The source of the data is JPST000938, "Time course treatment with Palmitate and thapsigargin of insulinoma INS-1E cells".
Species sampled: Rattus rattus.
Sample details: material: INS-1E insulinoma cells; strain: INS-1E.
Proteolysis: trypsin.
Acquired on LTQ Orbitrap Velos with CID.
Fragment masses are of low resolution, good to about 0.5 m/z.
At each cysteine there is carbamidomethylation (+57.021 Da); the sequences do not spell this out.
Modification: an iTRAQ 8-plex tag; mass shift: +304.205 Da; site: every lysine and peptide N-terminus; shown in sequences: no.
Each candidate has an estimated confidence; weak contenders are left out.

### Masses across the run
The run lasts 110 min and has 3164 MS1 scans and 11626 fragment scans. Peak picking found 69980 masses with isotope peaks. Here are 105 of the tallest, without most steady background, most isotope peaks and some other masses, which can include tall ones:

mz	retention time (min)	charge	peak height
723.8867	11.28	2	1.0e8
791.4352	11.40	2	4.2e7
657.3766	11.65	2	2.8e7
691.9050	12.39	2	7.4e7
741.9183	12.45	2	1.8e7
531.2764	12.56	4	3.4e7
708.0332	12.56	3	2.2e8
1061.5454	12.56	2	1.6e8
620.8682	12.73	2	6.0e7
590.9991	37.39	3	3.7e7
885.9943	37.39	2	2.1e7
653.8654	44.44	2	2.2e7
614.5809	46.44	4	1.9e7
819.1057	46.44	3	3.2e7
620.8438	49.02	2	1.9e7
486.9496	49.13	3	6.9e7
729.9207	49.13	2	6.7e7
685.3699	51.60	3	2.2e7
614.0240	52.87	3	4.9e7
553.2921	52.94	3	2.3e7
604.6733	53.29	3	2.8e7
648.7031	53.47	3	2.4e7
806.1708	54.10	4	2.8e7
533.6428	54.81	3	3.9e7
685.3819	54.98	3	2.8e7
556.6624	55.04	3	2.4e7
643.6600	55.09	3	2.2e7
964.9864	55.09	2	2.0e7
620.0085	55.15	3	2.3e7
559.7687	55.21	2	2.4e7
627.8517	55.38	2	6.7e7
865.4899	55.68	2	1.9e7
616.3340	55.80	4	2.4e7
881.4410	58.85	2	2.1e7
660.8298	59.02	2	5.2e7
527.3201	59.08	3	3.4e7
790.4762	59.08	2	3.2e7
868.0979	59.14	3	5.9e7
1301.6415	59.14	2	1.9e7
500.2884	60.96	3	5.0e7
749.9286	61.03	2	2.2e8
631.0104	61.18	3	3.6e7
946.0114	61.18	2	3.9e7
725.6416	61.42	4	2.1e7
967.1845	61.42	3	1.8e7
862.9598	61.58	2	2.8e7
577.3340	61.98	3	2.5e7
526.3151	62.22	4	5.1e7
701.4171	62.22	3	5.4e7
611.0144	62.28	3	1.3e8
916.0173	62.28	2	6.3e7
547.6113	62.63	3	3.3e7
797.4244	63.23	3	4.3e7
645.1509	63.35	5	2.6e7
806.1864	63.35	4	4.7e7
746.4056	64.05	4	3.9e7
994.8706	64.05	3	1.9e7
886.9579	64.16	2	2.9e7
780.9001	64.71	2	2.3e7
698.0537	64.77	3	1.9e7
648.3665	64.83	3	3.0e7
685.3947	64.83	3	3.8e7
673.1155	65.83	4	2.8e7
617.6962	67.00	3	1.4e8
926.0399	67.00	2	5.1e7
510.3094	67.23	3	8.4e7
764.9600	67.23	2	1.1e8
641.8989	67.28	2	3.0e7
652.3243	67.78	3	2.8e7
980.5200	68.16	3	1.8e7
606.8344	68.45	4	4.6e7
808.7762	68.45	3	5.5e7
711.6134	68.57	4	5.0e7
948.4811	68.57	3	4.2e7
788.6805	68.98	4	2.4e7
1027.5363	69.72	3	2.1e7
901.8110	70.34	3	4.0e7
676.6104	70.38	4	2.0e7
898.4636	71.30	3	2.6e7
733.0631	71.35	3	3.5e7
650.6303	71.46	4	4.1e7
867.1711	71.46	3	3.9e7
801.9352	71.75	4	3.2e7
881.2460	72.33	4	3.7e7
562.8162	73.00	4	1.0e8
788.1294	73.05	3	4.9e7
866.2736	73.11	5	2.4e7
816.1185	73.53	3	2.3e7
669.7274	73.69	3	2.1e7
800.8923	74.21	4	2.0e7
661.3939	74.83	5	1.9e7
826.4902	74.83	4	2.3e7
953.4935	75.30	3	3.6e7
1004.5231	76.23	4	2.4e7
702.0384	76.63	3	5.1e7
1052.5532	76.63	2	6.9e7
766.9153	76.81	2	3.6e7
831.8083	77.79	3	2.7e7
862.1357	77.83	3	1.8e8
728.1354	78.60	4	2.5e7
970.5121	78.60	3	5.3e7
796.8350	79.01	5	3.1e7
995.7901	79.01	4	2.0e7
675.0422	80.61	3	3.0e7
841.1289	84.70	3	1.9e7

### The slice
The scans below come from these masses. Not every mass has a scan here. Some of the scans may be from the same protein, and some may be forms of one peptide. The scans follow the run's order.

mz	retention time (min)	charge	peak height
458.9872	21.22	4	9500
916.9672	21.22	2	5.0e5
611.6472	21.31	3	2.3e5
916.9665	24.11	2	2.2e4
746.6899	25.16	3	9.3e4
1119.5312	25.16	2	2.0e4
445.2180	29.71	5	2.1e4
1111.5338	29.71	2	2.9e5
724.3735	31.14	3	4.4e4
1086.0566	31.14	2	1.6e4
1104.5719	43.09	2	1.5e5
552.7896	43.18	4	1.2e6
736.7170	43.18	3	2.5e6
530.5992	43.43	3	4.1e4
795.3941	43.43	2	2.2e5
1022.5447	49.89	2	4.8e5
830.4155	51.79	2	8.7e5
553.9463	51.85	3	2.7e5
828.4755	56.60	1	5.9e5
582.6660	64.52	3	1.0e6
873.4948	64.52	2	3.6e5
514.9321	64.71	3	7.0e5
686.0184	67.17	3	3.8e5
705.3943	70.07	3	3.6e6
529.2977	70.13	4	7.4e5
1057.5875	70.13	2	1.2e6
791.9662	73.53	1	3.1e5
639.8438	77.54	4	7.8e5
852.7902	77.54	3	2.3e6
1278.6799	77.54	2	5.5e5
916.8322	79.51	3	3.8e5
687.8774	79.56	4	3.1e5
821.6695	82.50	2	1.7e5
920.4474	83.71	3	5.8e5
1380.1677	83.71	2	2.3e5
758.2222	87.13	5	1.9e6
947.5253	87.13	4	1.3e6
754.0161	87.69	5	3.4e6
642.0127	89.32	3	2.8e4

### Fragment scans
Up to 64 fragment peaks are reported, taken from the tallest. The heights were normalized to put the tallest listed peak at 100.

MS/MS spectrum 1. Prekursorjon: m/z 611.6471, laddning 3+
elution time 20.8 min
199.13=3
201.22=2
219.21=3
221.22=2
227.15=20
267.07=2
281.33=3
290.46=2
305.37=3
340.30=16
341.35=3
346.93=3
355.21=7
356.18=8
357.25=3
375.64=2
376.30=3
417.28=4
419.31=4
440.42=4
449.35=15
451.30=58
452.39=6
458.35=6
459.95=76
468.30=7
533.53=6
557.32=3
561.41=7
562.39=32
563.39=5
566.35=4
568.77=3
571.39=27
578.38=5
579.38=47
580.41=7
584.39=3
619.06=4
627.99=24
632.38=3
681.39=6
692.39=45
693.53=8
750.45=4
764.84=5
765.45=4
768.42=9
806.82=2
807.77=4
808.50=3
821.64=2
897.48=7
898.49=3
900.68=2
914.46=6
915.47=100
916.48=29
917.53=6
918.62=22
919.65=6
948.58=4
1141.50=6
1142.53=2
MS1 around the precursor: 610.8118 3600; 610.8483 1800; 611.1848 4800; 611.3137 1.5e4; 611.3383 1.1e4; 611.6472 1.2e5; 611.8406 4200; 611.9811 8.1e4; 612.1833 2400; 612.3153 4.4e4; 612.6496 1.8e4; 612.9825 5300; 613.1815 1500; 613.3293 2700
Best hit: NM[Oxidation]DSM[Oxidation]PELQK, 99%
Protein: Regulator of nonsense transcripts 1 (Upf1, A0A0U1RS25, Rattus norvegicus)
Interpreted peaks:
- 451.30: y1 +K
- 579.38: y2 +Q
- 692.39: y3 +L
- 821.64: y4 +E
- 918.62: y5 +P
- 459.95: y5++
- 533.53: y6++ +M[Oxidation]
- 419.31: b1 +N
- 566.35: b2 +M[Oxidation]
- 681.39: b3 +D
- 768.42: b4 +S
- 915.47: b5 +M[Oxidation]
- 458.35: b5++
- 1141.50: b7 +PE
- 571.39: b7++
- 627.99: b8++ +L
- 561.41: y2-H2O
- 750.45: b4-H2O
- 449.35: b5-H2O++
- 562.39: b7-H2O++ or y2-NH3
- 452.39: y1 isotope
- 580.41: y2 isotope
- 693.53: y3 isotope
- 916.48: b5 isotope
- 919.65: y5 isotope
- 1142.53: b7 isotope

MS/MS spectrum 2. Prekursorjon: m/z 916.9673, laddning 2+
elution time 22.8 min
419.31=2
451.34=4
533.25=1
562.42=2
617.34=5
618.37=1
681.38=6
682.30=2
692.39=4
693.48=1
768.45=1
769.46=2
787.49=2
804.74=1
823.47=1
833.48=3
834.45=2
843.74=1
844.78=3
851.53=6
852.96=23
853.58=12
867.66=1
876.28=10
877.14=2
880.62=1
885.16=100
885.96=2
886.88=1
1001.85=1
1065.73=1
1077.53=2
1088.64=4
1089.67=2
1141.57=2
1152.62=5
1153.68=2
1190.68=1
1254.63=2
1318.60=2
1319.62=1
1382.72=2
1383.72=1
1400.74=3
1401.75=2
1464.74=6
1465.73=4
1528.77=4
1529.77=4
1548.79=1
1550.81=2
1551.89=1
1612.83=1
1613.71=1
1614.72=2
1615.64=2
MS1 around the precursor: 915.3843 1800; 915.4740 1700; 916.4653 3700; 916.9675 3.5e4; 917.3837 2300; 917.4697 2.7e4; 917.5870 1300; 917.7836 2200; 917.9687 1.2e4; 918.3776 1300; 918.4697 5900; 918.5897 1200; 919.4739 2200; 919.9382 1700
Same neutral mass as scan 1, in a different charge state, but 2 min later. Recurring here: scan 1's b1, b3, y1 and y3.
Best hit: NM[Oxidation]DSM[Oxidation]PELQK, 90%
Protein: Regulator of nonsense transcripts 1 (Upf1, A0A0U1RS25, Rattus norvegicus)
Interpreted peaks:
- 451.34: y1 +K
- 692.39: y3 +LQ
- 1152.62: y7
- 419.31: b1 +N
- 681.38: b3 +M[Oxidation]D
- 1254.63: b8
- 562.42: y2-NH3
- 682.30: b3 isotope
- 693.48: y3 isotope
- 1153.68: y7 isotope

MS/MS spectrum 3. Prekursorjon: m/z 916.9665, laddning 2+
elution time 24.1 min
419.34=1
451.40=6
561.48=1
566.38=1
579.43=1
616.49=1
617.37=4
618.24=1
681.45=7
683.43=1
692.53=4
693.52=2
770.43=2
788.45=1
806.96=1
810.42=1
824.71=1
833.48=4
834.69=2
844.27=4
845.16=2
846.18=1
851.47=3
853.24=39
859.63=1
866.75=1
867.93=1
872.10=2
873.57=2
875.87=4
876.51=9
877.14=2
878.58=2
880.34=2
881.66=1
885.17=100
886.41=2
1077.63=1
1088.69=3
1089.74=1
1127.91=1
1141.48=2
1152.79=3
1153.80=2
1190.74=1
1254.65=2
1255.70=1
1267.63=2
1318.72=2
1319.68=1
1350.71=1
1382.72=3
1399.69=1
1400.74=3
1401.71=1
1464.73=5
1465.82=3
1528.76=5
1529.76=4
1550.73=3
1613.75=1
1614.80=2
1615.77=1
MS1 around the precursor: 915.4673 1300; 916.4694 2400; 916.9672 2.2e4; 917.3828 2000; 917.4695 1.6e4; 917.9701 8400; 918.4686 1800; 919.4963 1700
The same neutral mass as scan 1, at another charge, but 3 min later. Recurring here: that scan's b3, y1 and y3.
Best hit: NM[Oxidation]DSM[Oxidation]PELQK, 90%
Protein: Regulator of nonsense transcripts 1 (Upf1, A0A0U1RS25, Rattus norvegicus)
Interpreted peaks:
- 451.40: y1 +K
- 692.53: y3 +LQ
- 1152.79: y7
- 681.45: b3 +NM[Oxidation]D
- 1254.65: b8
- 1382.72: b9 +Q
- 693.52: y3 isotope
- 1153.80: y7 isotope
- 1255.70: b8 isotope

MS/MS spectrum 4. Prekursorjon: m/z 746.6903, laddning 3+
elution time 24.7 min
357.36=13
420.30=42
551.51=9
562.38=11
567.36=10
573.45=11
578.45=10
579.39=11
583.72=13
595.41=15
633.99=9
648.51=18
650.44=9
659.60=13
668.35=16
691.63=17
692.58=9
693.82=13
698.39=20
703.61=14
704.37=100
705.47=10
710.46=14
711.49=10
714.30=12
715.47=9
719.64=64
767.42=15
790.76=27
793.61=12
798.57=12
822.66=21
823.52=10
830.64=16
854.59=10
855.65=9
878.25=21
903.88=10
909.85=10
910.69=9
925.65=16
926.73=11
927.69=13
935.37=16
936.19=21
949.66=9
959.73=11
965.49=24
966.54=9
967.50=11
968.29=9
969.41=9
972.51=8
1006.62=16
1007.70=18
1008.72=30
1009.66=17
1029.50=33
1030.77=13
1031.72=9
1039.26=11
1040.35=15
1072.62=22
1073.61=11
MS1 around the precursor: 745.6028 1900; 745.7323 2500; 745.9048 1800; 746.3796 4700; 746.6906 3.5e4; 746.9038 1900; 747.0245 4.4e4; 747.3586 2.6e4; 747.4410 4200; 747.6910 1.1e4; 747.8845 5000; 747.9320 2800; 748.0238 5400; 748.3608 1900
Best hit: DFTVSAM[Oxidation]HGDM[Dioxidation]DQK, 85%; alternatively other, 15%
Protein: RNA helicase (Eif4a1, F7F7A6, Rattus norvegicus)
Interpreted peaks:
- 579.39: y2 +QK
- 972.51: y5 +DM[Dioxidation]D
- 1029.50: y6 +G
- 583.72: y7++ +H
- 909.85: y13++
- 420.30: b1 +D
- 567.36: b2 +F
- 668.35: b3 +T
- 767.42: b4 +V
- 854.59: b5 +S
- 1072.62: b7 +AM[Oxidation]
- 633.99: b9++ +HG
- 691.63: b10++ +D
- 830.64: b12++ +M[Dioxidation]D
- 562.38: y2-NH3
- 1073.61: b7 isotope

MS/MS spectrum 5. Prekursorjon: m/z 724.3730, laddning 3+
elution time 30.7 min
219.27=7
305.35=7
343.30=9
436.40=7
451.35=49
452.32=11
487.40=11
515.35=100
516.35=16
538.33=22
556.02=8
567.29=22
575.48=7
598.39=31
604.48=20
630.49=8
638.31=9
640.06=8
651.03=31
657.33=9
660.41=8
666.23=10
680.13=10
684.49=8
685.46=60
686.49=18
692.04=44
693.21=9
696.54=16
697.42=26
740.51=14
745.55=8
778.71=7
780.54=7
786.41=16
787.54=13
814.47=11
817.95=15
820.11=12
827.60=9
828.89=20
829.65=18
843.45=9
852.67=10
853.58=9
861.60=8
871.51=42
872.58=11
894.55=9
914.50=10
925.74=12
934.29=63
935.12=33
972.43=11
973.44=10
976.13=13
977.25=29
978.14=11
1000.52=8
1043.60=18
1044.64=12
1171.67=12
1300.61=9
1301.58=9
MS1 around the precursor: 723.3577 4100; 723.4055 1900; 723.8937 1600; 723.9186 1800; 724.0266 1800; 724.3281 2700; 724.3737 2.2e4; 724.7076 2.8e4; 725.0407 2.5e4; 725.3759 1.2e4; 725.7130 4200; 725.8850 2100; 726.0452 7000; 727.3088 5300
Best hit: PLPQSSEQEGESM[Oxidation]K, 99%
Protein: FLYWCH-type zinc finger-containing protein 1 (rCG_33321, A6HCM1, Rattus norvegicus)
Interpreted peaks:
- 451.35: y1 +K
- 598.39: y2 +M[Oxidation]
- 685.46: y3 +S
- 343.30: y3++
- 814.47: y4 +E
- 871.51: y5 +G
- 436.40: y5++
- 1000.52: y6 +E
- 780.54: y11++
- 828.89: y12++ +P
- 515.35: b2 +PL
- 740.51: b4 +PQ
- 827.60: b5 +S
- 914.50: b6 +S
- 1043.60: b7 +E
- 1171.67: b8 +Q
- 1300.61: b9 +E
- 651.03: b9++
- 556.02: y7-H2O++
- 820.11: y12-H2O++
- 487.40: a2
- 452.32: y1 isotope
- 516.35: b2 isotope
- 686.49: y3 isotope
- 872.58: y5 isotope
- 1044.64: b7 isotope
- 1301.58: b9 isotope

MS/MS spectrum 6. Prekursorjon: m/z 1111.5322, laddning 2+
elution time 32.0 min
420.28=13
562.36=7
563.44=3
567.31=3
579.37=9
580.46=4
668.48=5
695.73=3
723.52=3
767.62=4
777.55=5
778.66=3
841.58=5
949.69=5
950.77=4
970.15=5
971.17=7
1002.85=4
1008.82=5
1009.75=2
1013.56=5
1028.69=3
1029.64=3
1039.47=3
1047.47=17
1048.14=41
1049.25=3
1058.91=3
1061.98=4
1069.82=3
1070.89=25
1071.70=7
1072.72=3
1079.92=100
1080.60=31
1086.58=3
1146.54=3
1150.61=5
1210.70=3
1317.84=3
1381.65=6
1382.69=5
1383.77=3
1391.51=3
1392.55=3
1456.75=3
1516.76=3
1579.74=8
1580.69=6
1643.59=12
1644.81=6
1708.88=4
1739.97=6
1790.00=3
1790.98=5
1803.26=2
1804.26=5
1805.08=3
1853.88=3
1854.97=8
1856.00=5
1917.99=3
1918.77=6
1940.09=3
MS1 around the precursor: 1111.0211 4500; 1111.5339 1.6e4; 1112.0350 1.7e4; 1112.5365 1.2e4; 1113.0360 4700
Against scan 4, this peptide measures about 16.00 Da lighter. Shared peaks include that scan's b1, b2, b3 and y2. Moved by the same mass: that scan's y6 to 1013.56.
Best hit: DFTVSAM[Oxidation]HGDM[Oxidation]DQK, 90%
Protein: RNA helicase (Eif4a1, F7F7A6, Rattus norvegicus)
Interpreted peaks:
- 579.37: y2 +QK
- 841.58: y4 +M[Oxidation]D
- 1013.56: y6 +GD
- 1150.61: y7 +H
- 420.28: b1 +D
- 567.31: b2 +F
- 668.48: b3 +T
- 1381.65: b10
- 1643.59: b12 +M[Oxidation]D
- 562.36: y2-NH3
- 563.44: y2-NH3 isotope
- 580.46: y2 isotope
- 1382.69: b10 isotope

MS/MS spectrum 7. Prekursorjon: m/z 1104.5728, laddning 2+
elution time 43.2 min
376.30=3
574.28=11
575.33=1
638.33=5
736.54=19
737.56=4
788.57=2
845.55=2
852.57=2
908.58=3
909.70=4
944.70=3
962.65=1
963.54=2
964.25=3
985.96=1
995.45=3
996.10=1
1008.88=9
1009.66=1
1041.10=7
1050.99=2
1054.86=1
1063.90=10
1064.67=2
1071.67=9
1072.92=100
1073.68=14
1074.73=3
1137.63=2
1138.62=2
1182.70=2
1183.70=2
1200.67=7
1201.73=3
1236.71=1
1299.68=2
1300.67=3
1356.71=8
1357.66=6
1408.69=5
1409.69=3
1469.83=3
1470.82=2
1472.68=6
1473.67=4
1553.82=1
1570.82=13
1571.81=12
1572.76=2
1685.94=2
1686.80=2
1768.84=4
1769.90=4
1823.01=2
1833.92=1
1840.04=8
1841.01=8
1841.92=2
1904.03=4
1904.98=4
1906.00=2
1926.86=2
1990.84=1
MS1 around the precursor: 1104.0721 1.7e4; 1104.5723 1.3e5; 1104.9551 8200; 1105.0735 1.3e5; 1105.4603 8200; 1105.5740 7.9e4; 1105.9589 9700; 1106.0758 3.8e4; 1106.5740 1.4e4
Best hit: AM[Oxidation]DTLGVEYGDKER, 99%
Protein: Guanine nucleotide-binding protein G(o) subunit alpha (Gnao1, P59215, Rattus norvegicus)
Interpreted peaks:
- 736.54: y3 +KER
- 908.58: y5 +GD
- 1071.67: y6 +Y
- 1200.67: y7 +E
- 1356.71: y9 +GV
- 1469.83: y10 +L
- 1570.82: y11 +T
- 1685.94: y12 +D
- 376.30: b1 +A
- 638.33: b3 +M[Oxidation]D
- 852.57: b5 +TL
- 1137.63: b8 +GVE
- 1300.67: b9 +Y
- 1357.66: b10 +G
- 1472.68: b11 +D
- 1904.98: b12 +K
- 737.56: y3 isotope
- 1138.62: b8 isotope
- 1201.73: y7 isotope
- 1470.82: y10 isotope
- 1473.67: b11 isotope
- 1571.81: y11 isotope
- 1686.80: y12 isotope
- 1906.00: b12 isotope

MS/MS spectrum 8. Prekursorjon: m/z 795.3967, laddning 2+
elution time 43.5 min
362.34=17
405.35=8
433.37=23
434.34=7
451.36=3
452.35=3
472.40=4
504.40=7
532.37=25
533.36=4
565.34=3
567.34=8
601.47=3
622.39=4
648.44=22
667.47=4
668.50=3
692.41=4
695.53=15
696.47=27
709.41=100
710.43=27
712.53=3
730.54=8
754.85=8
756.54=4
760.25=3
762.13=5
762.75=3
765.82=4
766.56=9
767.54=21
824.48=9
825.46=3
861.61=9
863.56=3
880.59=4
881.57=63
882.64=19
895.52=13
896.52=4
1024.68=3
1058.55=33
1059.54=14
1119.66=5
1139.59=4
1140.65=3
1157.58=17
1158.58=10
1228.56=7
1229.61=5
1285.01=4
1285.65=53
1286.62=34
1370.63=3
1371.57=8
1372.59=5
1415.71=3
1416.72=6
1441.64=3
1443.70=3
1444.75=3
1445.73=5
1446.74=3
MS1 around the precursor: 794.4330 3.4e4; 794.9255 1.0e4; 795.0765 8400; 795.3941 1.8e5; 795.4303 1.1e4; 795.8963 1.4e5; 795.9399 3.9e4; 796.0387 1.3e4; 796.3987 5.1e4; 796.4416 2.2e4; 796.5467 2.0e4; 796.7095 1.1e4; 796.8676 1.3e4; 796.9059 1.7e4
Best hit: GAVYADSGNFER, 99%
Protein: Protein fem-1 homolog A (Fem1a, Q4V890, Rattus norvegicus)
Interpreted peaks:
- 451.36: y3 +FER
- 565.34: y4 +N
- 622.39: y5 +G
- 709.41: y6 +S
- 824.48: y7 +D
- 895.52: y8 +A
- 1058.55: y9 +Y
- 1157.58: y10 +V
- 1228.56: y11 +A
- 362.34: b1 +G
- 433.37: b2 +A
- 532.37: b3 +V
- 695.53: b4 +Y
- 766.56: b5 +A
- 881.57: b6 +D
- 1415.71: b11
- 692.41: y6-NH3
- 863.56: b6-H2O
- 405.35: a2
- 504.40: a3
- 667.47: a4
- 533.36: b3 isotope
- 710.43: y6 isotope
- 825.46: y7 isotope
- 882.64: b6 isotope
- 896.52: y8 isotope
- 1059.54: y9 isotope
- 1158.58: y10 isotope
- 1229.61: y11 isotope

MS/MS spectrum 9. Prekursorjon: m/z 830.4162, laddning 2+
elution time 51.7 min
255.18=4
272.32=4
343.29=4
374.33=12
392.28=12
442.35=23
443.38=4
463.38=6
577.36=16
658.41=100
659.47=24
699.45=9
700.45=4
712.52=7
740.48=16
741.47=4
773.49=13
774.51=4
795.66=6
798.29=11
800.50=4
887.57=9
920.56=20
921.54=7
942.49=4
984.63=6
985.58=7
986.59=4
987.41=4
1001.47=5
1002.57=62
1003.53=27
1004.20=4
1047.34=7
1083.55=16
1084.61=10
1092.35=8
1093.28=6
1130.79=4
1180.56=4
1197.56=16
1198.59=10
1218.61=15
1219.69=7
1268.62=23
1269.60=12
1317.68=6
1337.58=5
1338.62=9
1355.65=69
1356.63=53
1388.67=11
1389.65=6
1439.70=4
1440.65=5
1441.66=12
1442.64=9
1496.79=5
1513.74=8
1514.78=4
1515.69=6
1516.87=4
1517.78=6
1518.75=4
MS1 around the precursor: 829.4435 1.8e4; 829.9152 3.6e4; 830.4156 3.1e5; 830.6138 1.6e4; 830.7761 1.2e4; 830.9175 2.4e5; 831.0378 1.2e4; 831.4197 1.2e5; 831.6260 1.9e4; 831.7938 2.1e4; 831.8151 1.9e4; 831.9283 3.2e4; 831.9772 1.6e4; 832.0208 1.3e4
Best hit: SANYFDSEVAPR, 99%
Protein: Bifunctional heparan sulfate N-deacetylase/N-sulfotransferase 1 (Ndst1, Q02353, Rattus norvegicus)
Interpreted peaks:
- 272.32: y2 +PR
- 343.29: y3 +A
- 442.35: y4 +V
- 658.41: y6 +SE
- 773.49: y7 +D
- 920.56: y8 +F
- 1083.55: y9 +Y
- 1197.56: y10 +N
- 1268.62: y11 +A
- 392.28: b1 +S
- 463.38: b2 +A
- 577.36: b3 +N
- 740.48: b4 +Y
- 887.57: b5 +F
- 1002.57: b6 +D
- 1218.61: b8 +SE
- 1317.68: b9 +V
- 1388.67: b10 +A
- 255.18: y2-NH3
- 1180.56: y10-NH3
- 984.63: b6-H2O
- 985.58: b6-NH3
- 712.52: a4
- 443.38: y4 isotope
- 659.47: y6 isotope
- 741.47: b4 isotope
- 774.51: y7 isotope
- 921.54: y8 isotope
- 986.59: b6-NH3 isotope
- 1003.53: b6 isotope
- 1084.61: y9 isotope
- 1198.59: y10 isotope
- 1219.69: b8 isotope
- 1269.60: y11 isotope
- 1389.65: b10 isotope

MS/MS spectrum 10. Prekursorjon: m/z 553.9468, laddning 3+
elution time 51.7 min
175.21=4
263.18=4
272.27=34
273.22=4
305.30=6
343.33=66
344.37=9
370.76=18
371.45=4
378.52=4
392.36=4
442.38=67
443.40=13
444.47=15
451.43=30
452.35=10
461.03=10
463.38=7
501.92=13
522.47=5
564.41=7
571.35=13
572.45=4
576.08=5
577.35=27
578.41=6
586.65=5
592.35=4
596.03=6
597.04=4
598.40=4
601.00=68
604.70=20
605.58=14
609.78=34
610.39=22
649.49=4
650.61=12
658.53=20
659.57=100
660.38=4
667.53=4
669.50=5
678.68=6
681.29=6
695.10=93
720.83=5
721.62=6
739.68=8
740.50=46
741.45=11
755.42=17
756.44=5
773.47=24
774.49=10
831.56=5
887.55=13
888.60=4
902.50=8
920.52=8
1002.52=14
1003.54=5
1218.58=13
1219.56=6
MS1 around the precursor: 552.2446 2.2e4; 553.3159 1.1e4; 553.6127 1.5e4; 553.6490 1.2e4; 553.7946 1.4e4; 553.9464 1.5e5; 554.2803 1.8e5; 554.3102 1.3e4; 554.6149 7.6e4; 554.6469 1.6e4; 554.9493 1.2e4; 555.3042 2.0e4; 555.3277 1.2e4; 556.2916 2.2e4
Same neutral mass as scan 9, in a different charge state and at about the same time. The peaks in common include that scan's b6, b8, y2, y3, y4, y6, y7 and y8.
Best hit: SANYFDSEVAPR, 99%
Protein: Bifunctional heparan sulfate N-deacetylase/N-sulfotransferase 1 (Ndst1, Q02353, Rattus norvegicus)
Interpreted peaks:
- 175.21: y1 +R
- 272.27: y2 +P
- 343.33: y3 +A
- 442.38: y4 +V
- 571.35: y5 +E
- 658.53: y6 +S
- 773.47: y7 +D
- 920.52: y8 +F
- 461.03: y8++
- 392.36: b1 +S
- 463.38: b2 +A
- 577.35: b3 +N
- 740.50: b4 +Y
- 370.76: b4++
- 887.55: b5 +F
- 444.47: b5++
- 1002.52: b6 +D
- 501.92: b6++
- 1218.58: b8 +SE
- 609.78: b8++
- 659.57: b9++ +V
- 695.10: b10++ +A
- 755.42: y7-H2O
- 902.50: y8-H2O
- 601.00: b8-H2O++
- 650.61: b9-H2O++
- 443.40: y4 isotope
- 572.45: y5 isotope
- 578.41: b3 isotope
- 741.45: b4 isotope
- 774.49: y7 isotope
- 888.60: b5 isotope
- 1003.54: b6 isotope
- 1219.56: b8 isotope

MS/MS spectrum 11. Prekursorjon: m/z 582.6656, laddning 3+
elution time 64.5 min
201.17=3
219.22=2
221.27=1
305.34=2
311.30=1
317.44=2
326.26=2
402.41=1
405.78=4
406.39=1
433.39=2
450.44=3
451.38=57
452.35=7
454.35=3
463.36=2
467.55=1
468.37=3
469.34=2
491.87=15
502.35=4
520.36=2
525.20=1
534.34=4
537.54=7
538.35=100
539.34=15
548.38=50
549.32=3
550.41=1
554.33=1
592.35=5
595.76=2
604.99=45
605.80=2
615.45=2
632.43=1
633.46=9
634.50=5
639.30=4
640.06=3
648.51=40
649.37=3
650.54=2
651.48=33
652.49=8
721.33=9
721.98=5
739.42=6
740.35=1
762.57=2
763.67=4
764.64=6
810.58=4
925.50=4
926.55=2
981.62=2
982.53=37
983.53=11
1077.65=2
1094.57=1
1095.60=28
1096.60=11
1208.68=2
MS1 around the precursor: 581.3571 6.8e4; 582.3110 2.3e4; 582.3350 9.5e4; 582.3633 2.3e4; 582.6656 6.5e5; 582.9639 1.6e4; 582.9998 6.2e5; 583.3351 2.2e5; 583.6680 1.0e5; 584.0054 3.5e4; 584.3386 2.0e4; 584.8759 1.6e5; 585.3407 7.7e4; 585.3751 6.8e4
Best hit: SAEFADGLLSK, 99%
Protein: Ligand dependent nuclear receptor corepressor-like (Lcorl, A0A8I6GLM1, Rattus norvegicus)
Interpreted peaks:
- 451.38: y1 +K
- 538.35: y2 +S
- 651.48: y3 +L
- 326.26: y3++
- 764.64: y4 +L
- 463.36: b2 +SA
- 592.35: b3 +E
- 739.42: b4 +F
- 810.58: b5 +A
- 405.78: b5++
- 925.50: b6 +D
- 982.53: b7 +G
- 491.87: b7++
- 1095.60: b8 +L
- 548.38: b8++
- 1208.68: b9 +L
- 604.99: b9++
- 648.51: b10++ +S
- 433.39: y1-H2O
- 520.36: y2-H2O
- 721.33: b4-H2O
- 454.35: b6-H2O++
- 633.46: y3-H2O or y9-H2O++
- 452.35: y1 isotope
- 539.34: y2 isotope
- 652.49: y3 isotope
- 740.35: b4 isotope
- 926.55: b6 isotope
- 983.53: b7 isotope
- 1096.60: b8 isotope

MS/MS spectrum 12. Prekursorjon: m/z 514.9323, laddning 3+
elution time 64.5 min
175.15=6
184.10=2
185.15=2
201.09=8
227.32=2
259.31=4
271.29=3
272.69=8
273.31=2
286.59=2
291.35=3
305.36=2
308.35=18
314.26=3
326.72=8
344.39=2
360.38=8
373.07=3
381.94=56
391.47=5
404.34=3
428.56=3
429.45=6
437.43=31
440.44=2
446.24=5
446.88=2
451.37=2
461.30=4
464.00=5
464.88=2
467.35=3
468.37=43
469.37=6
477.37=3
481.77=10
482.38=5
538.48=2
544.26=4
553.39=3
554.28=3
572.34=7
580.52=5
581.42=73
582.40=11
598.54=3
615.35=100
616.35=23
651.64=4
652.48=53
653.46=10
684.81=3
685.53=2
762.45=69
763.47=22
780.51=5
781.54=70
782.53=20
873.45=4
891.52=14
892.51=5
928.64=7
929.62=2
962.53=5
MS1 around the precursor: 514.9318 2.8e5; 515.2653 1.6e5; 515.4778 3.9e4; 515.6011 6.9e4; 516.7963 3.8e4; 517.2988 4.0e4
Best hit: YLAEFAT[Dehydrated]GNDR, 90%
Protein: 14-3-3 protein epsilon (Ywhae, P62260, Rattus norvegicus)
Interpreted peaks:
- 175.15: y1 +R
- 404.34: y3 +ND
- 461.30: y4 +G
- 544.26: y5 +T[Dehydrated]
- 272.69: y5++
- 615.35: y6 +A
- 308.35: y6++
- 762.45: y7 +F
- 381.94: y7++
- 891.52: y8 +E
- 446.24: y8++
- 962.53: y9 +A
- 481.77: y9++
- 538.48: y10++ +L
- 468.37: b1 +Y
- 581.42: b2 +L
- 652.48: b3 +A
- 781.54: b4 +E
- 928.64: b5 +F
- 873.45: y8-H2O
- 437.43: y8-H2O++
- 440.44: a1
- 553.39: a2
- 469.37: b1 isotope
- 582.40: b2 isotope
- 616.35: y6 isotope
- 653.46: b3 isotope
- 763.47: y7 isotope
- 782.53: b4 isotope
- 892.51: y8 isotope
- 929.62: b5 isotope

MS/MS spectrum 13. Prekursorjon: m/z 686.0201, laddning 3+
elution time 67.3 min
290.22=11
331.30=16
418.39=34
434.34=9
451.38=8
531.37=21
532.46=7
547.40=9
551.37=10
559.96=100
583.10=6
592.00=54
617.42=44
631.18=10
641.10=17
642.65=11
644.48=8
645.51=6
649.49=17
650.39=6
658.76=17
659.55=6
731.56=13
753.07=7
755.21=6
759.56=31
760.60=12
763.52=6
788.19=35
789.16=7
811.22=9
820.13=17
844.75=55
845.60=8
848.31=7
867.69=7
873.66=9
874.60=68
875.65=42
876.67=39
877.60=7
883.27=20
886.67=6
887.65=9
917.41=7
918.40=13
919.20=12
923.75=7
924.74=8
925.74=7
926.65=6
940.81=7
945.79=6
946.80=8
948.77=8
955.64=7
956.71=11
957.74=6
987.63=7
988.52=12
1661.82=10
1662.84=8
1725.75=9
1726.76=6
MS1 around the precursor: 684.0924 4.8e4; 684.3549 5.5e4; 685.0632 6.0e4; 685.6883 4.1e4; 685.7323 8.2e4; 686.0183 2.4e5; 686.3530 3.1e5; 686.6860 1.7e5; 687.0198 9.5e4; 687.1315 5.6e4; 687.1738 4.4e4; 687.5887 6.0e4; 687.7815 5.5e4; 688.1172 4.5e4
Best hit: LLLDDLGM[Oxidation]NSW[Dioxidation]DRR, 85%; alternatively other, 15%
Protein: Ral GTPase-activating protein subunit alpha-2 (Ralgapa2, P86411, Rattus norvegicus)
Interpreted peaks:
- 331.30: y2 +RR
- 592.00: y9++
- 649.49: y10++ +D
- 763.52: y12++ +LD
- 820.13: y13++ +L
- 418.39: b1 +L
- 531.37: b2 +L
- 759.56: b4 +LD
- 874.60: b5 +D
- 987.63: b6 +L
- 1725.75: b12
- 731.56: a4
- 644.48: b3 or b9-H2O++
- 532.46: b2 isotope
- 760.60: b4 isotope
- 875.65: b5 isotope
- 1726.76: b12 isotope

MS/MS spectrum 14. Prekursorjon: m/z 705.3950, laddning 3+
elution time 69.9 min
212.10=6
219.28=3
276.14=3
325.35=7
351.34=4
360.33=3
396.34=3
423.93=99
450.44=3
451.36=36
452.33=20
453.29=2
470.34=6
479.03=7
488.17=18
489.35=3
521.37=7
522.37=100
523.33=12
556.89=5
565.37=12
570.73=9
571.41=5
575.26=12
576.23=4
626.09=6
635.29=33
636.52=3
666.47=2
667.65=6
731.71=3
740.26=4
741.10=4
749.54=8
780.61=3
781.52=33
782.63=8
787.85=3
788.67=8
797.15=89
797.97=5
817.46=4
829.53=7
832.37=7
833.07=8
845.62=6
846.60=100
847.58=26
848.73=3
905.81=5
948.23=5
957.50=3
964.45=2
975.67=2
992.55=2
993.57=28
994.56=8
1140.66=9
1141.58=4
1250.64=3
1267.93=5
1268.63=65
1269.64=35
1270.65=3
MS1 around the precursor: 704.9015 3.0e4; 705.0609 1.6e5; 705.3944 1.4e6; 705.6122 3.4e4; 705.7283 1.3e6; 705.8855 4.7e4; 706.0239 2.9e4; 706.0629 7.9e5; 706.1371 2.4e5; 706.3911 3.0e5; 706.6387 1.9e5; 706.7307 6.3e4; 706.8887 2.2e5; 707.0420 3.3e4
Best hit: FLESPDFQPNIAK, 99%
Protein: Serine/threonine-protein phosphatase 2A 56 kDa regulatory subunit (Ppp2r5d, A0A8I6A6K6, Rattus norvegicus)
Interpreted peaks:
- 451.36: y1 +K
- 522.37: y2 +A
- 749.54: y4 +NI
- 846.60: y5 +P
- 423.93: y5++
- 667.65: y9++
- 565.37: b2 +FL
- 781.52: b4 +ES
- 993.57: b6 +PD
- 1140.66: b7 +F
- 570.73: b7++
- 1268.63: b8 +Q
- 797.15: b11++ +PNI
- 829.53: y5-NH3
- 1250.64: b8-H2O
- 666.47: a3
- 488.17: y6++ or b6-H2O++
- 635.29: b8++ or y3
- 523.33: y2 isotope
- 782.63: b4 isotope
- 847.58: y5 isotope
- 994.56: b6 isotope
- 1141.58: b7 isotope
- 1269.64: b8 isotope

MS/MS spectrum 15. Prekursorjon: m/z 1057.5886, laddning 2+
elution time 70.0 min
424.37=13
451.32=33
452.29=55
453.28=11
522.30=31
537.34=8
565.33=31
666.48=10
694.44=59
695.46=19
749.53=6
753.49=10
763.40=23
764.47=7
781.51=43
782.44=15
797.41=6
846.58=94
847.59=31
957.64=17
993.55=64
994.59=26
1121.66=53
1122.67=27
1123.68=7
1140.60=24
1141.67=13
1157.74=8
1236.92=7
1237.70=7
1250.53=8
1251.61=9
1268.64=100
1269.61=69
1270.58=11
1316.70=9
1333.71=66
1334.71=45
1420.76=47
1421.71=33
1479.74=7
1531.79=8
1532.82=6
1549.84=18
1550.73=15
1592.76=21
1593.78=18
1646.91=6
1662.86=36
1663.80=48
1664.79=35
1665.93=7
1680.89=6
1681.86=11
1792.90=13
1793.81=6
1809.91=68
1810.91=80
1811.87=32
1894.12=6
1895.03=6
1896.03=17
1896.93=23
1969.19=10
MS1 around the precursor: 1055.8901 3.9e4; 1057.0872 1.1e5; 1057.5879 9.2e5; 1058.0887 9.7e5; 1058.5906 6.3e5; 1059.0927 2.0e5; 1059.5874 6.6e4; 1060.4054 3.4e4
Same neutral mass as scan 14, in a different charge state and at about the same time. Recurring here: scan 14's b4, b6, b7, b8, y1, y2, y4 and y5.
Best hit: FLESPDFQPNIAK, 99%
Protein: Serine/threonine-protein phosphatase 2A 56 kDa regulatory subunit (Ppp2r5d, A0A8I6A6K6, Rattus norvegicus)
Interpreted peaks:
- 451.32: y1 +K
- 522.30: y2 +A
- 749.53: y4 +NI
- 846.58: y5 +P
- 1121.66: y7 +FQ
- 1333.71: y9 +PD
- 1420.76: y10 +S
- 1549.84: y11 +E
- 1662.86: y12 +L
- 452.29: b1 +F
- 565.33: b2 +L
- 694.44: b3 +E
- 781.51: b4 +S
- 993.55: b6 +PD
- 1140.60: b7 +F
- 1268.64: b8 +Q
- 1479.74: b10 +PN
- 1592.76: b11 +I
- 1663.80: b12 +A
- 957.64: y6-NH3
- 1316.70: y9-NH3
- 1531.79: y11-H2O
- 763.40: b4-H2O
- 1250.53: b8-H2O
- 1251.61: b8-NH3
- 1646.91: b12-NH3
- 424.37: a1
- 537.34: a2
- 666.48: a3
- 753.49: a4
- 453.28: b1 isotope
- 695.46: b3 isotope
- 764.47: b4-H2O isotope
- 782.44: b4 isotope
- 847.59: y5 isotope
- 994.59: b6 isotope
- 1122.67: y7 isotope
- 1141.67: b7 isotope
- 1269.61: b8 isotope
- 1334.71: y9 isotope
- 1421.71: y10 isotope
- 1550.73: y11 isotope
- 1593.78: b11 isotope
- 1664.79: b12 isotope

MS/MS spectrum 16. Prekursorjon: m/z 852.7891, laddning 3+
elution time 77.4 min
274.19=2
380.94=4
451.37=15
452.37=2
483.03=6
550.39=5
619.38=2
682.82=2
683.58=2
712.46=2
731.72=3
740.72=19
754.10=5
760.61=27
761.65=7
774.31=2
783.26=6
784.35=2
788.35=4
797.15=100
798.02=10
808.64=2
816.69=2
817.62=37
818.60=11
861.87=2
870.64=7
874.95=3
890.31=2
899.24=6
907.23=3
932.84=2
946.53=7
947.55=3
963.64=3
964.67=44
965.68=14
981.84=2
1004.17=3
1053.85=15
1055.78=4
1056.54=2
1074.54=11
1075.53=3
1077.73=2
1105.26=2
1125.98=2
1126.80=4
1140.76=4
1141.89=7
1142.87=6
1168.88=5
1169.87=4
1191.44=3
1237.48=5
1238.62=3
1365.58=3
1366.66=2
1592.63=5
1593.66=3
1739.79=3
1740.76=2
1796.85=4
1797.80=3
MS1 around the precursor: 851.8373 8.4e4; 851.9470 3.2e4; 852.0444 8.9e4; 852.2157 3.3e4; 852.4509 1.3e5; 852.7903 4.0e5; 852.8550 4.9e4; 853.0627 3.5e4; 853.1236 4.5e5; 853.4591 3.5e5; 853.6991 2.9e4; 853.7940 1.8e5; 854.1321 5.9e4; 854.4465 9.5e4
Best hit: YEDAYQYQNIFGPLVK, 99%
Protein: Regulator of nonsense transcripts 1 (Upf1, A0A0U1RS25, Rattus norvegicus)
Interpreted peaks:
- 451.37: y1 +K
- 550.39: y2 +V
- 760.61: y4 +PL
- 380.94: y4++
- 817.62: y5 +G
- 964.67: y6 +F
- 483.03: y6++
- 1077.73: y7 +I
- 712.46: b3 +YED
- 946.53: b5 +AY
- 1074.54: b6 +Q
- 1237.48: b7 +Y
- 1365.58: b8 +Q
- 683.58: b8++
- 740.72: b9++ +N
- 797.15: b10++ +I
- 1739.79: b11 +F
- 870.64: b11++
- 1796.85: b12 +G
- 1004.17: b14++ +PL
- 1053.85: b15++ +V
- 452.37: y1 isotope
- 761.65: y4 isotope
- 818.60: y5 isotope
- 965.68: y6 isotope
- 1075.53: b6 isotope
- 1238.62: b7 isotope
- 1366.66: b8 isotope
- 1740.76: b11 isotope
- 1797.80: b12 isotope

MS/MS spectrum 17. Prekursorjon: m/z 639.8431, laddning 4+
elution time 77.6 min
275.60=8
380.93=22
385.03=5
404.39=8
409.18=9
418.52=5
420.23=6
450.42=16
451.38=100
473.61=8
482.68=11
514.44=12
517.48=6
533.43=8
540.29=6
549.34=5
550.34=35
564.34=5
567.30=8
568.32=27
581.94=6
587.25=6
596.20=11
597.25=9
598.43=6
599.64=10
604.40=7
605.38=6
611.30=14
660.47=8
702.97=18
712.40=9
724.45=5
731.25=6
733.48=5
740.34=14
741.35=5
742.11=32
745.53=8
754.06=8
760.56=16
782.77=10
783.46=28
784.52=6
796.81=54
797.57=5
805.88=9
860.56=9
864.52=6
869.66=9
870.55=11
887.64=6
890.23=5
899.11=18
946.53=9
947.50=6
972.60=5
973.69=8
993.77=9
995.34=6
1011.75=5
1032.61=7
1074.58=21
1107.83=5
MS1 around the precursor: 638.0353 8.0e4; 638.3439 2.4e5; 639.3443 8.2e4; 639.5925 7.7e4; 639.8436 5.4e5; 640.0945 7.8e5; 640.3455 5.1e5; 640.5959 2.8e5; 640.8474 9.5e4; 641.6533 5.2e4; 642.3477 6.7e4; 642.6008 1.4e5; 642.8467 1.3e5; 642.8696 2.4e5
Same neutral mass as scan 16, at another charge and at about the same time. The peaks in common include that scan's b6, b9++, b10++, b11++, y1, y2, y4 and y4++.
Best hit: YEDAYQYQNIFGPLVK, 99%
Protein: Regulator of nonsense transcripts 1 (Upf1, A0A0U1RS25, Rattus norvegicus)
Interpreted peaks:
- 451.38: y1 +K
- 550.34: y2 +V
- 760.56: y4 +PL
- 380.93: y4++
- 660.47: y9++
- 742.11: y10++ +Y
- 805.88: y11++ +Q
- 887.64: y12++ +Y
- 712.40: b3 +YED
- 783.46: b4 +A
- 946.53: b5 +Y
- 1074.58: b6 +Q
- 740.34: b9++ +YQN
- 796.81: b10++ +I
- 870.55: b11++ +F
- 899.11: b12++ +G
- 533.43: y2-NH3
- 784.52: b4 isotope

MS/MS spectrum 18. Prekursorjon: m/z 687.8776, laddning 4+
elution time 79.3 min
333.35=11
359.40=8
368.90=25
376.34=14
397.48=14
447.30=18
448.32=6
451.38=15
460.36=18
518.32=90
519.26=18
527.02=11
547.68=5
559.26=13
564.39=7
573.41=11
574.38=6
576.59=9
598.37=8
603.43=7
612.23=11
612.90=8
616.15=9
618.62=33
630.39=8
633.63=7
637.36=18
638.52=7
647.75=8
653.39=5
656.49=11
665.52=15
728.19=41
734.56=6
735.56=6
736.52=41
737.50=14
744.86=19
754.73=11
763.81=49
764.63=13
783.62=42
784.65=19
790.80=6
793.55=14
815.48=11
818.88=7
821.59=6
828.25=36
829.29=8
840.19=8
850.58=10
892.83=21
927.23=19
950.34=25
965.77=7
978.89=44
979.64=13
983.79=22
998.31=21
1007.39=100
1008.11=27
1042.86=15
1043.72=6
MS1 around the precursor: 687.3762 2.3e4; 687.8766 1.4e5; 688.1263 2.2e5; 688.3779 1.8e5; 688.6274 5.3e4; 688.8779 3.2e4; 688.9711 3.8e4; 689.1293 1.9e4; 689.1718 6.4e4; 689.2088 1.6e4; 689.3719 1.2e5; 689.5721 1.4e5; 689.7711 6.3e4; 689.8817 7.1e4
Best hit: AAAFAGGDEEATDSVRLPLLTALR, 99%
Protein: Trophoblast glycoprotein-like (Tpbgl, A0ABK0LGD9, Rattus norvegicus)
Interpreted peaks:
- 359.40: y3 +ALR
- 460.36: y4 +T
- 573.41: y5 +L
- 783.62: y7 +PL
- 527.02: y9++ +RL
- 576.59: y10++ +V
- 728.19: y13++ +TDS
- 763.81: y14++ +A
- 828.25: y15++ +E
- 892.83: y16++ +E
- 950.34: y17++ +D
- 978.89: y18++ +G
- 1007.39: y19++ +G
- 1042.86: y20++ +A
- 376.34: b1 +A
- 447.30: b2 +A
- 518.32: b3 +A
- 665.52: b4 +F
- 736.52: b5 +A
- 793.55: b6 +G
- 850.58: b7 +G
- 965.77: b8 +D
- 927.23: b16++
- 983.79: b17++ +L
- 840.19: b15-H2O++
- 448.32: b2 isotope
- 519.26: b3 isotope
- 737.50: b5 isotope
- 784.65: y7 isotope

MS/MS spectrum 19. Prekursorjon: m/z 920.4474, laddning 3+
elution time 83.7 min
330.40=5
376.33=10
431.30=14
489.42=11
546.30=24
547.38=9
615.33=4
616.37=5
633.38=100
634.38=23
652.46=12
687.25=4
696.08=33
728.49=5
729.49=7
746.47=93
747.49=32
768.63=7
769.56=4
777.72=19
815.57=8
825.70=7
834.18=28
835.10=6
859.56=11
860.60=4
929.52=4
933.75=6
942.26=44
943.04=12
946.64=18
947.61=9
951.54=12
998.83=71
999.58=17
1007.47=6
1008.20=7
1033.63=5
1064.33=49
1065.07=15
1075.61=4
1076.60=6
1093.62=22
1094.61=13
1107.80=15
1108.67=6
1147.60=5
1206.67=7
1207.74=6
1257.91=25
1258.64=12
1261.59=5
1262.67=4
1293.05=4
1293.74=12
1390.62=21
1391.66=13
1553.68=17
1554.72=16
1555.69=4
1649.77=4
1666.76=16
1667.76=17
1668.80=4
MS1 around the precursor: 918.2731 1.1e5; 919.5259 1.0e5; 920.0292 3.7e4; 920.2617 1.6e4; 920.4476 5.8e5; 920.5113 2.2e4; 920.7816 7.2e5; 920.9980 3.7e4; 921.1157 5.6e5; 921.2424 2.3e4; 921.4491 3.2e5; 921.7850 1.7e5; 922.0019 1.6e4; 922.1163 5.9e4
Best hit: ALYYW[Dioxidation]NNEYIM[Oxidation]SLISDNAAR, 90%
Protein: Serine/threonine-protein phosphatase 2A 56 kDa regulatory subunit (Ppp2r5d, A0A8I6A6K6, Rattus norvegicus)
Interpreted peaks:
- 431.30: y4
- 546.30: y5 +D
- 633.38: y6 +S
- 746.47: y7 +I
- 859.56: y8 +L
- 946.64: y9 +S
- 1093.62: y10 +M[Oxidation]
- 1206.67: y11 +I
- 376.33: b1 +A
- 489.42: b2 +L
- 652.46: b3 +Y
- 815.57: b4 +Y
- 1033.63: b5 +W[Dioxidation]
- 1147.60: b6 +N
- 1261.59: b7 +N
- 1390.62: b8 +E
- 696.08: b8++
- 1553.68: b9 +Y
- 1666.76: b10 +I
- 834.18: b10++
- 1007.47: b13++ +M[Oxidation]SL
- 1064.33: b14++ +I
- 1107.80: b15++ +S
- 1257.91: b18++ +DNA
- 615.33: y6-H2O
- 616.37: y6-NH3
- 728.49: y7-H2O
- 729.49: y7-NH3
- 929.52: y9-NH3
- 1075.61: y10-H2O
- 1076.60: y10-NH3
- 1649.77: b10-NH3
- 942.26: b12-H2O++
- 998.83: b13-H2O++
- 634.38: y6 isotope
- 747.49: y7 isotope
- 860.60: y8 isotope
- 947.61: y9 isotope
- 1094.61: y10 isotope
- 1207.74: y11 isotope
- 1262.67: b7 isotope
- 1391.66: b8 isotope
- 1554.72: b9 isotope
- 1667.76: b10 isotope

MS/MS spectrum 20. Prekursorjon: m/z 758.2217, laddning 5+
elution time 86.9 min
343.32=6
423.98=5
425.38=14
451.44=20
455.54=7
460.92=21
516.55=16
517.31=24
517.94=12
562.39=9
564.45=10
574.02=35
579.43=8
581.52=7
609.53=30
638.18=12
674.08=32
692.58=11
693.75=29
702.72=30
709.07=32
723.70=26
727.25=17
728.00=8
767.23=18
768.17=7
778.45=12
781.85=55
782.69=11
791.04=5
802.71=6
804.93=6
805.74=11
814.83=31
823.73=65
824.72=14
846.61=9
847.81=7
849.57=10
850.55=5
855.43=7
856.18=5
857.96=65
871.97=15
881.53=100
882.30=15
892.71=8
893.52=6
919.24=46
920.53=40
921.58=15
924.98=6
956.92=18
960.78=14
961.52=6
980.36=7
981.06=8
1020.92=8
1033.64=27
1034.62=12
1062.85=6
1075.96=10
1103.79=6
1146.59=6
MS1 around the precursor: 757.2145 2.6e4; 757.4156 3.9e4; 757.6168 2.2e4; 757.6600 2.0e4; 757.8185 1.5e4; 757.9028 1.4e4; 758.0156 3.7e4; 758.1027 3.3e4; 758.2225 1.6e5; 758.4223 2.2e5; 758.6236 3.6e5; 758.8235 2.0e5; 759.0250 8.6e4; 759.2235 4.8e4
Best hit: AEGSEAALLAEVYTKLEEIEADKAPAR, 99%
Protein: ATP-binding cassette sub-family F member 3 (Abcf3, Q66H39, Rattus norvegicus)
Interpreted peaks:
- 343.32: y3 +PAR
- 846.61: y5 +KA
- 423.98: y5++
- 961.52: y6 +D
- 581.52: y8++ +EA
- 823.73: y12++
- 693.75: y13+++ +K
- 727.25: y14+++ +T
- 781.85: y15+++ +Y
- 814.83: y16+++ +V
- 857.96: y17+++ +E
- 881.53: y18+++ +A
- 919.24: y19+++ +L
- 956.92: y20+++ +L
- 980.36: y21+++ +A
- 562.39: b3 +AEG
- 778.45: b5 +SE
- 849.57: b6 +A
- 920.53: b7 +A
- 1033.64: b8 +L
- 1146.59: b9 +L
- 574.02: b9++
- 609.53: b10++ +A
- 674.08: b11++ +E
- 804.93: b13++ +VY
- 855.43: b14++ +T
- 850.55: b6 isotope
- 921.58: b7 isotope
- 1034.62: b8 isotope

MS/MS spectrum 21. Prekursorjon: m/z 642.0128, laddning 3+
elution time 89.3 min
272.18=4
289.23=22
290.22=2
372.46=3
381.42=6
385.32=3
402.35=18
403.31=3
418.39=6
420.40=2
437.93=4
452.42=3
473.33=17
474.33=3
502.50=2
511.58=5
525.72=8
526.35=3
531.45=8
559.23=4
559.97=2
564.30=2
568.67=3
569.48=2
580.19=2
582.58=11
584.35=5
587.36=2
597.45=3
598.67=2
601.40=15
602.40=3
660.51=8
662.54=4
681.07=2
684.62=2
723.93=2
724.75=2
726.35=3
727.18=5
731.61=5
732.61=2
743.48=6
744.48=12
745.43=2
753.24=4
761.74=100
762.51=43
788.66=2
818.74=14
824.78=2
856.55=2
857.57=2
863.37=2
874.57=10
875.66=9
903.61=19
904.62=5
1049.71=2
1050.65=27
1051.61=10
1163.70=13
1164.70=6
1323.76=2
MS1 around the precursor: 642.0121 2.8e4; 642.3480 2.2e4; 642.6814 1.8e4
Best hit: LLEAGDFICQALNR, 99%
Protein: Hydroxymethylglutaryl-CoA lyase, mitochondrial (Hmgcl, P97519, Rattus norvegicus)
Interpreted peaks:
- 289.23: y2 +NR
- 402.35: y3 +L
- 473.33: y4 +A
- 601.40: y5 +Q
- 381.42: y6++ +C
- 874.57: y7 +I
- 437.93: y7++
- 511.58: y8++ +F
- 597.45: y10++ +GD
- 418.39: b1 +L
- 531.45: b2 +L
- 660.51: b3 +E
- 731.61: b4 +A
- 788.66: b5 +G
- 903.61: b6 +D
- 1050.65: b7 +F
- 1163.70: b8 +I
- 582.58: b8++
- 1323.76: b9 +C
- 662.54: b9++
- 761.74: b11++ +QA
- 818.74: b12++ +L
- 272.18: y2-NH3
- 385.32: y3-NH3
- 584.35: y5-NH3
- 743.48: y6-H2O
- 744.48: y6-NH3
- 559.97: y9-H2O++
- 403.31: y3 isotope
- 474.33: y4 isotope
- 602.40: y5 isotope
- 732.61: b4 isotope
- 745.43: y6-NH3 isotope
- 904.62: b6 isotope
- 1051.61: b7 isotope
- 1164.70: b8 isotope

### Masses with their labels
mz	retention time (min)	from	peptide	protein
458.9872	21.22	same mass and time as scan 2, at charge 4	NM[Oxidation]DSM[Oxidation]PELQK	Upf1
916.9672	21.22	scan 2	NM[Oxidation]DSM[Oxidation]PELQK	Upf1
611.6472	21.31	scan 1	NM[Oxidation]DSM[Oxidation]PELQK	Upf1
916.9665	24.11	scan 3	NM[Oxidation]DSM[Oxidation]PELQK	Upf1
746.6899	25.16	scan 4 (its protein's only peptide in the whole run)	DFTVSAM[Oxidation]HGDM[Dioxidation]DQK	Eif4a1 (rests on one peptide)
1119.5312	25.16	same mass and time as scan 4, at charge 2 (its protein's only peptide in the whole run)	DFTVSAM[Oxidation]HGDM[Dioxidation]DQK	Eif4a1 (rests on one peptide)
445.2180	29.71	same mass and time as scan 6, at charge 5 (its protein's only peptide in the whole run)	DFTVSAM[Oxidation]HGDM[Oxidation]DQK	Eif4a1 (rests on one peptide)
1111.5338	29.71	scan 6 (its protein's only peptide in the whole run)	DFTVSAM[Oxidation]HGDM[Oxidation]DQK	Eif4a1 (rests on one peptide)
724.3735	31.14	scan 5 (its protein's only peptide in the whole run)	PLPQSSEQEGESM[Oxidation]K	FLYWCH-type zinc finger-containing protein 1 (A6HCM1) (rests on one peptide)
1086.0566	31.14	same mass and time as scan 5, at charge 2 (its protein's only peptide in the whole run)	PLPQSSEQEGESM[Oxidation]K	FLYWCH-type zinc finger-containing protein 1 (A6HCM1) (rests on one peptide)
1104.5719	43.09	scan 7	AM[Oxidation]DTLGVEYGDKER	Gnao1
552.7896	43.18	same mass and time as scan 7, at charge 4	AM[Oxidation]DTLGVEYGDKER	Gnao1
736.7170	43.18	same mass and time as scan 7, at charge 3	AM[Oxidation]DTLGVEYGDKER	Gnao1
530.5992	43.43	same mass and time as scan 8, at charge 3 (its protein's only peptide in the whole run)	GAVYADSGNFER	Fem1a (rests on one peptide)
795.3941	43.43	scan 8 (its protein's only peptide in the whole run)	GAVYADSGNFER	Fem1a (rests on one peptide)
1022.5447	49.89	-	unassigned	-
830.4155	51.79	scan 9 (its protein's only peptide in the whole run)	SANYFDSEVAPR	Ndst1 (rests on one peptide)
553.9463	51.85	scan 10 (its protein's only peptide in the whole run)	SANYFDSEVAPR	Ndst1 (rests on one peptide)
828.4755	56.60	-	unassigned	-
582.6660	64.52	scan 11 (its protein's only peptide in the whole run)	SAEFADGLLSK	Lcorl (rests on one peptide)
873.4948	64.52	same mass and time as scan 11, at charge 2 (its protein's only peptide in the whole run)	SAEFADGLLSK	Lcorl (rests on one peptide)
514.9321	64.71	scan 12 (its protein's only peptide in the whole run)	YLAEFAT[Dehydrated]GNDR	Ywhae (rests on one peptide)
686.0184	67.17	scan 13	LLLDDLGM[Oxidation]NSW[Dioxidation]DRR	Ralgapa2
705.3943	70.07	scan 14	FLESPDFQPNIAK	Ppp2r5d
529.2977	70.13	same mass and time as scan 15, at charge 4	FLESPDFQPNIAK	Ppp2r5d
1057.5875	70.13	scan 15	FLESPDFQPNIAK	Ppp2r5d
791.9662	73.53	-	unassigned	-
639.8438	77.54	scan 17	YEDAYQYQNIFGPLVK	Upf1
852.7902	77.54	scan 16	YEDAYQYQNIFGPLVK	Upf1
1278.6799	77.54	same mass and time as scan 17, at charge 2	YEDAYQYQNIFGPLVK	Upf1
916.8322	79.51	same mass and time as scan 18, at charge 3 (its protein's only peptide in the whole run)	AAAFAGGDEEATDSVRLPLLTALR	Tpbgl (rests on one peptide)
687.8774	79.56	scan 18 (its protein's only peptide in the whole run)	AAAFAGGDEEATDSVRLPLLTALR	Tpbgl (rests on one peptide)
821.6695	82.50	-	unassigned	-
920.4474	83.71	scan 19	ALYYW[Dioxidation]NNEYIM[Oxidation]SLISDNAAR	Ppp2r5d
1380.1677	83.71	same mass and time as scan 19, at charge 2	ALYYW[Dioxidation]NNEYIM[Oxidation]SLISDNAAR	Ppp2r5d
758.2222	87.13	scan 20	AEGSEAALLAEVYTKLEEIEADKAPAR	Abcf3
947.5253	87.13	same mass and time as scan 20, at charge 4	AEGSEAALLAEVYTKLEEIEADKAPAR	Abcf3
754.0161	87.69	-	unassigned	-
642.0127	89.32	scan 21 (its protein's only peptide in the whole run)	LLEAGDFICQALNR	Hmgcl (rests on one peptide)

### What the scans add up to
- Scans 1, 2, 3, 16 and 17: 2 peptides of Regulator of nonsense transcripts 1 (Upf1, A0A0U1RS25, Rattus norvegicus). These scans cover residues 291-306 and 573-582 of its 1124 residues.
- Scans 14, 15 and 19: 2 peptides of Serine/threonine-protein phosphatase 2A 56 kDa regulatory subunit (Ppp2r5d, A0A8I6A6K6, Rattus norvegicus). These scans cover residues 289-301 and 491-510 of its 671 residues.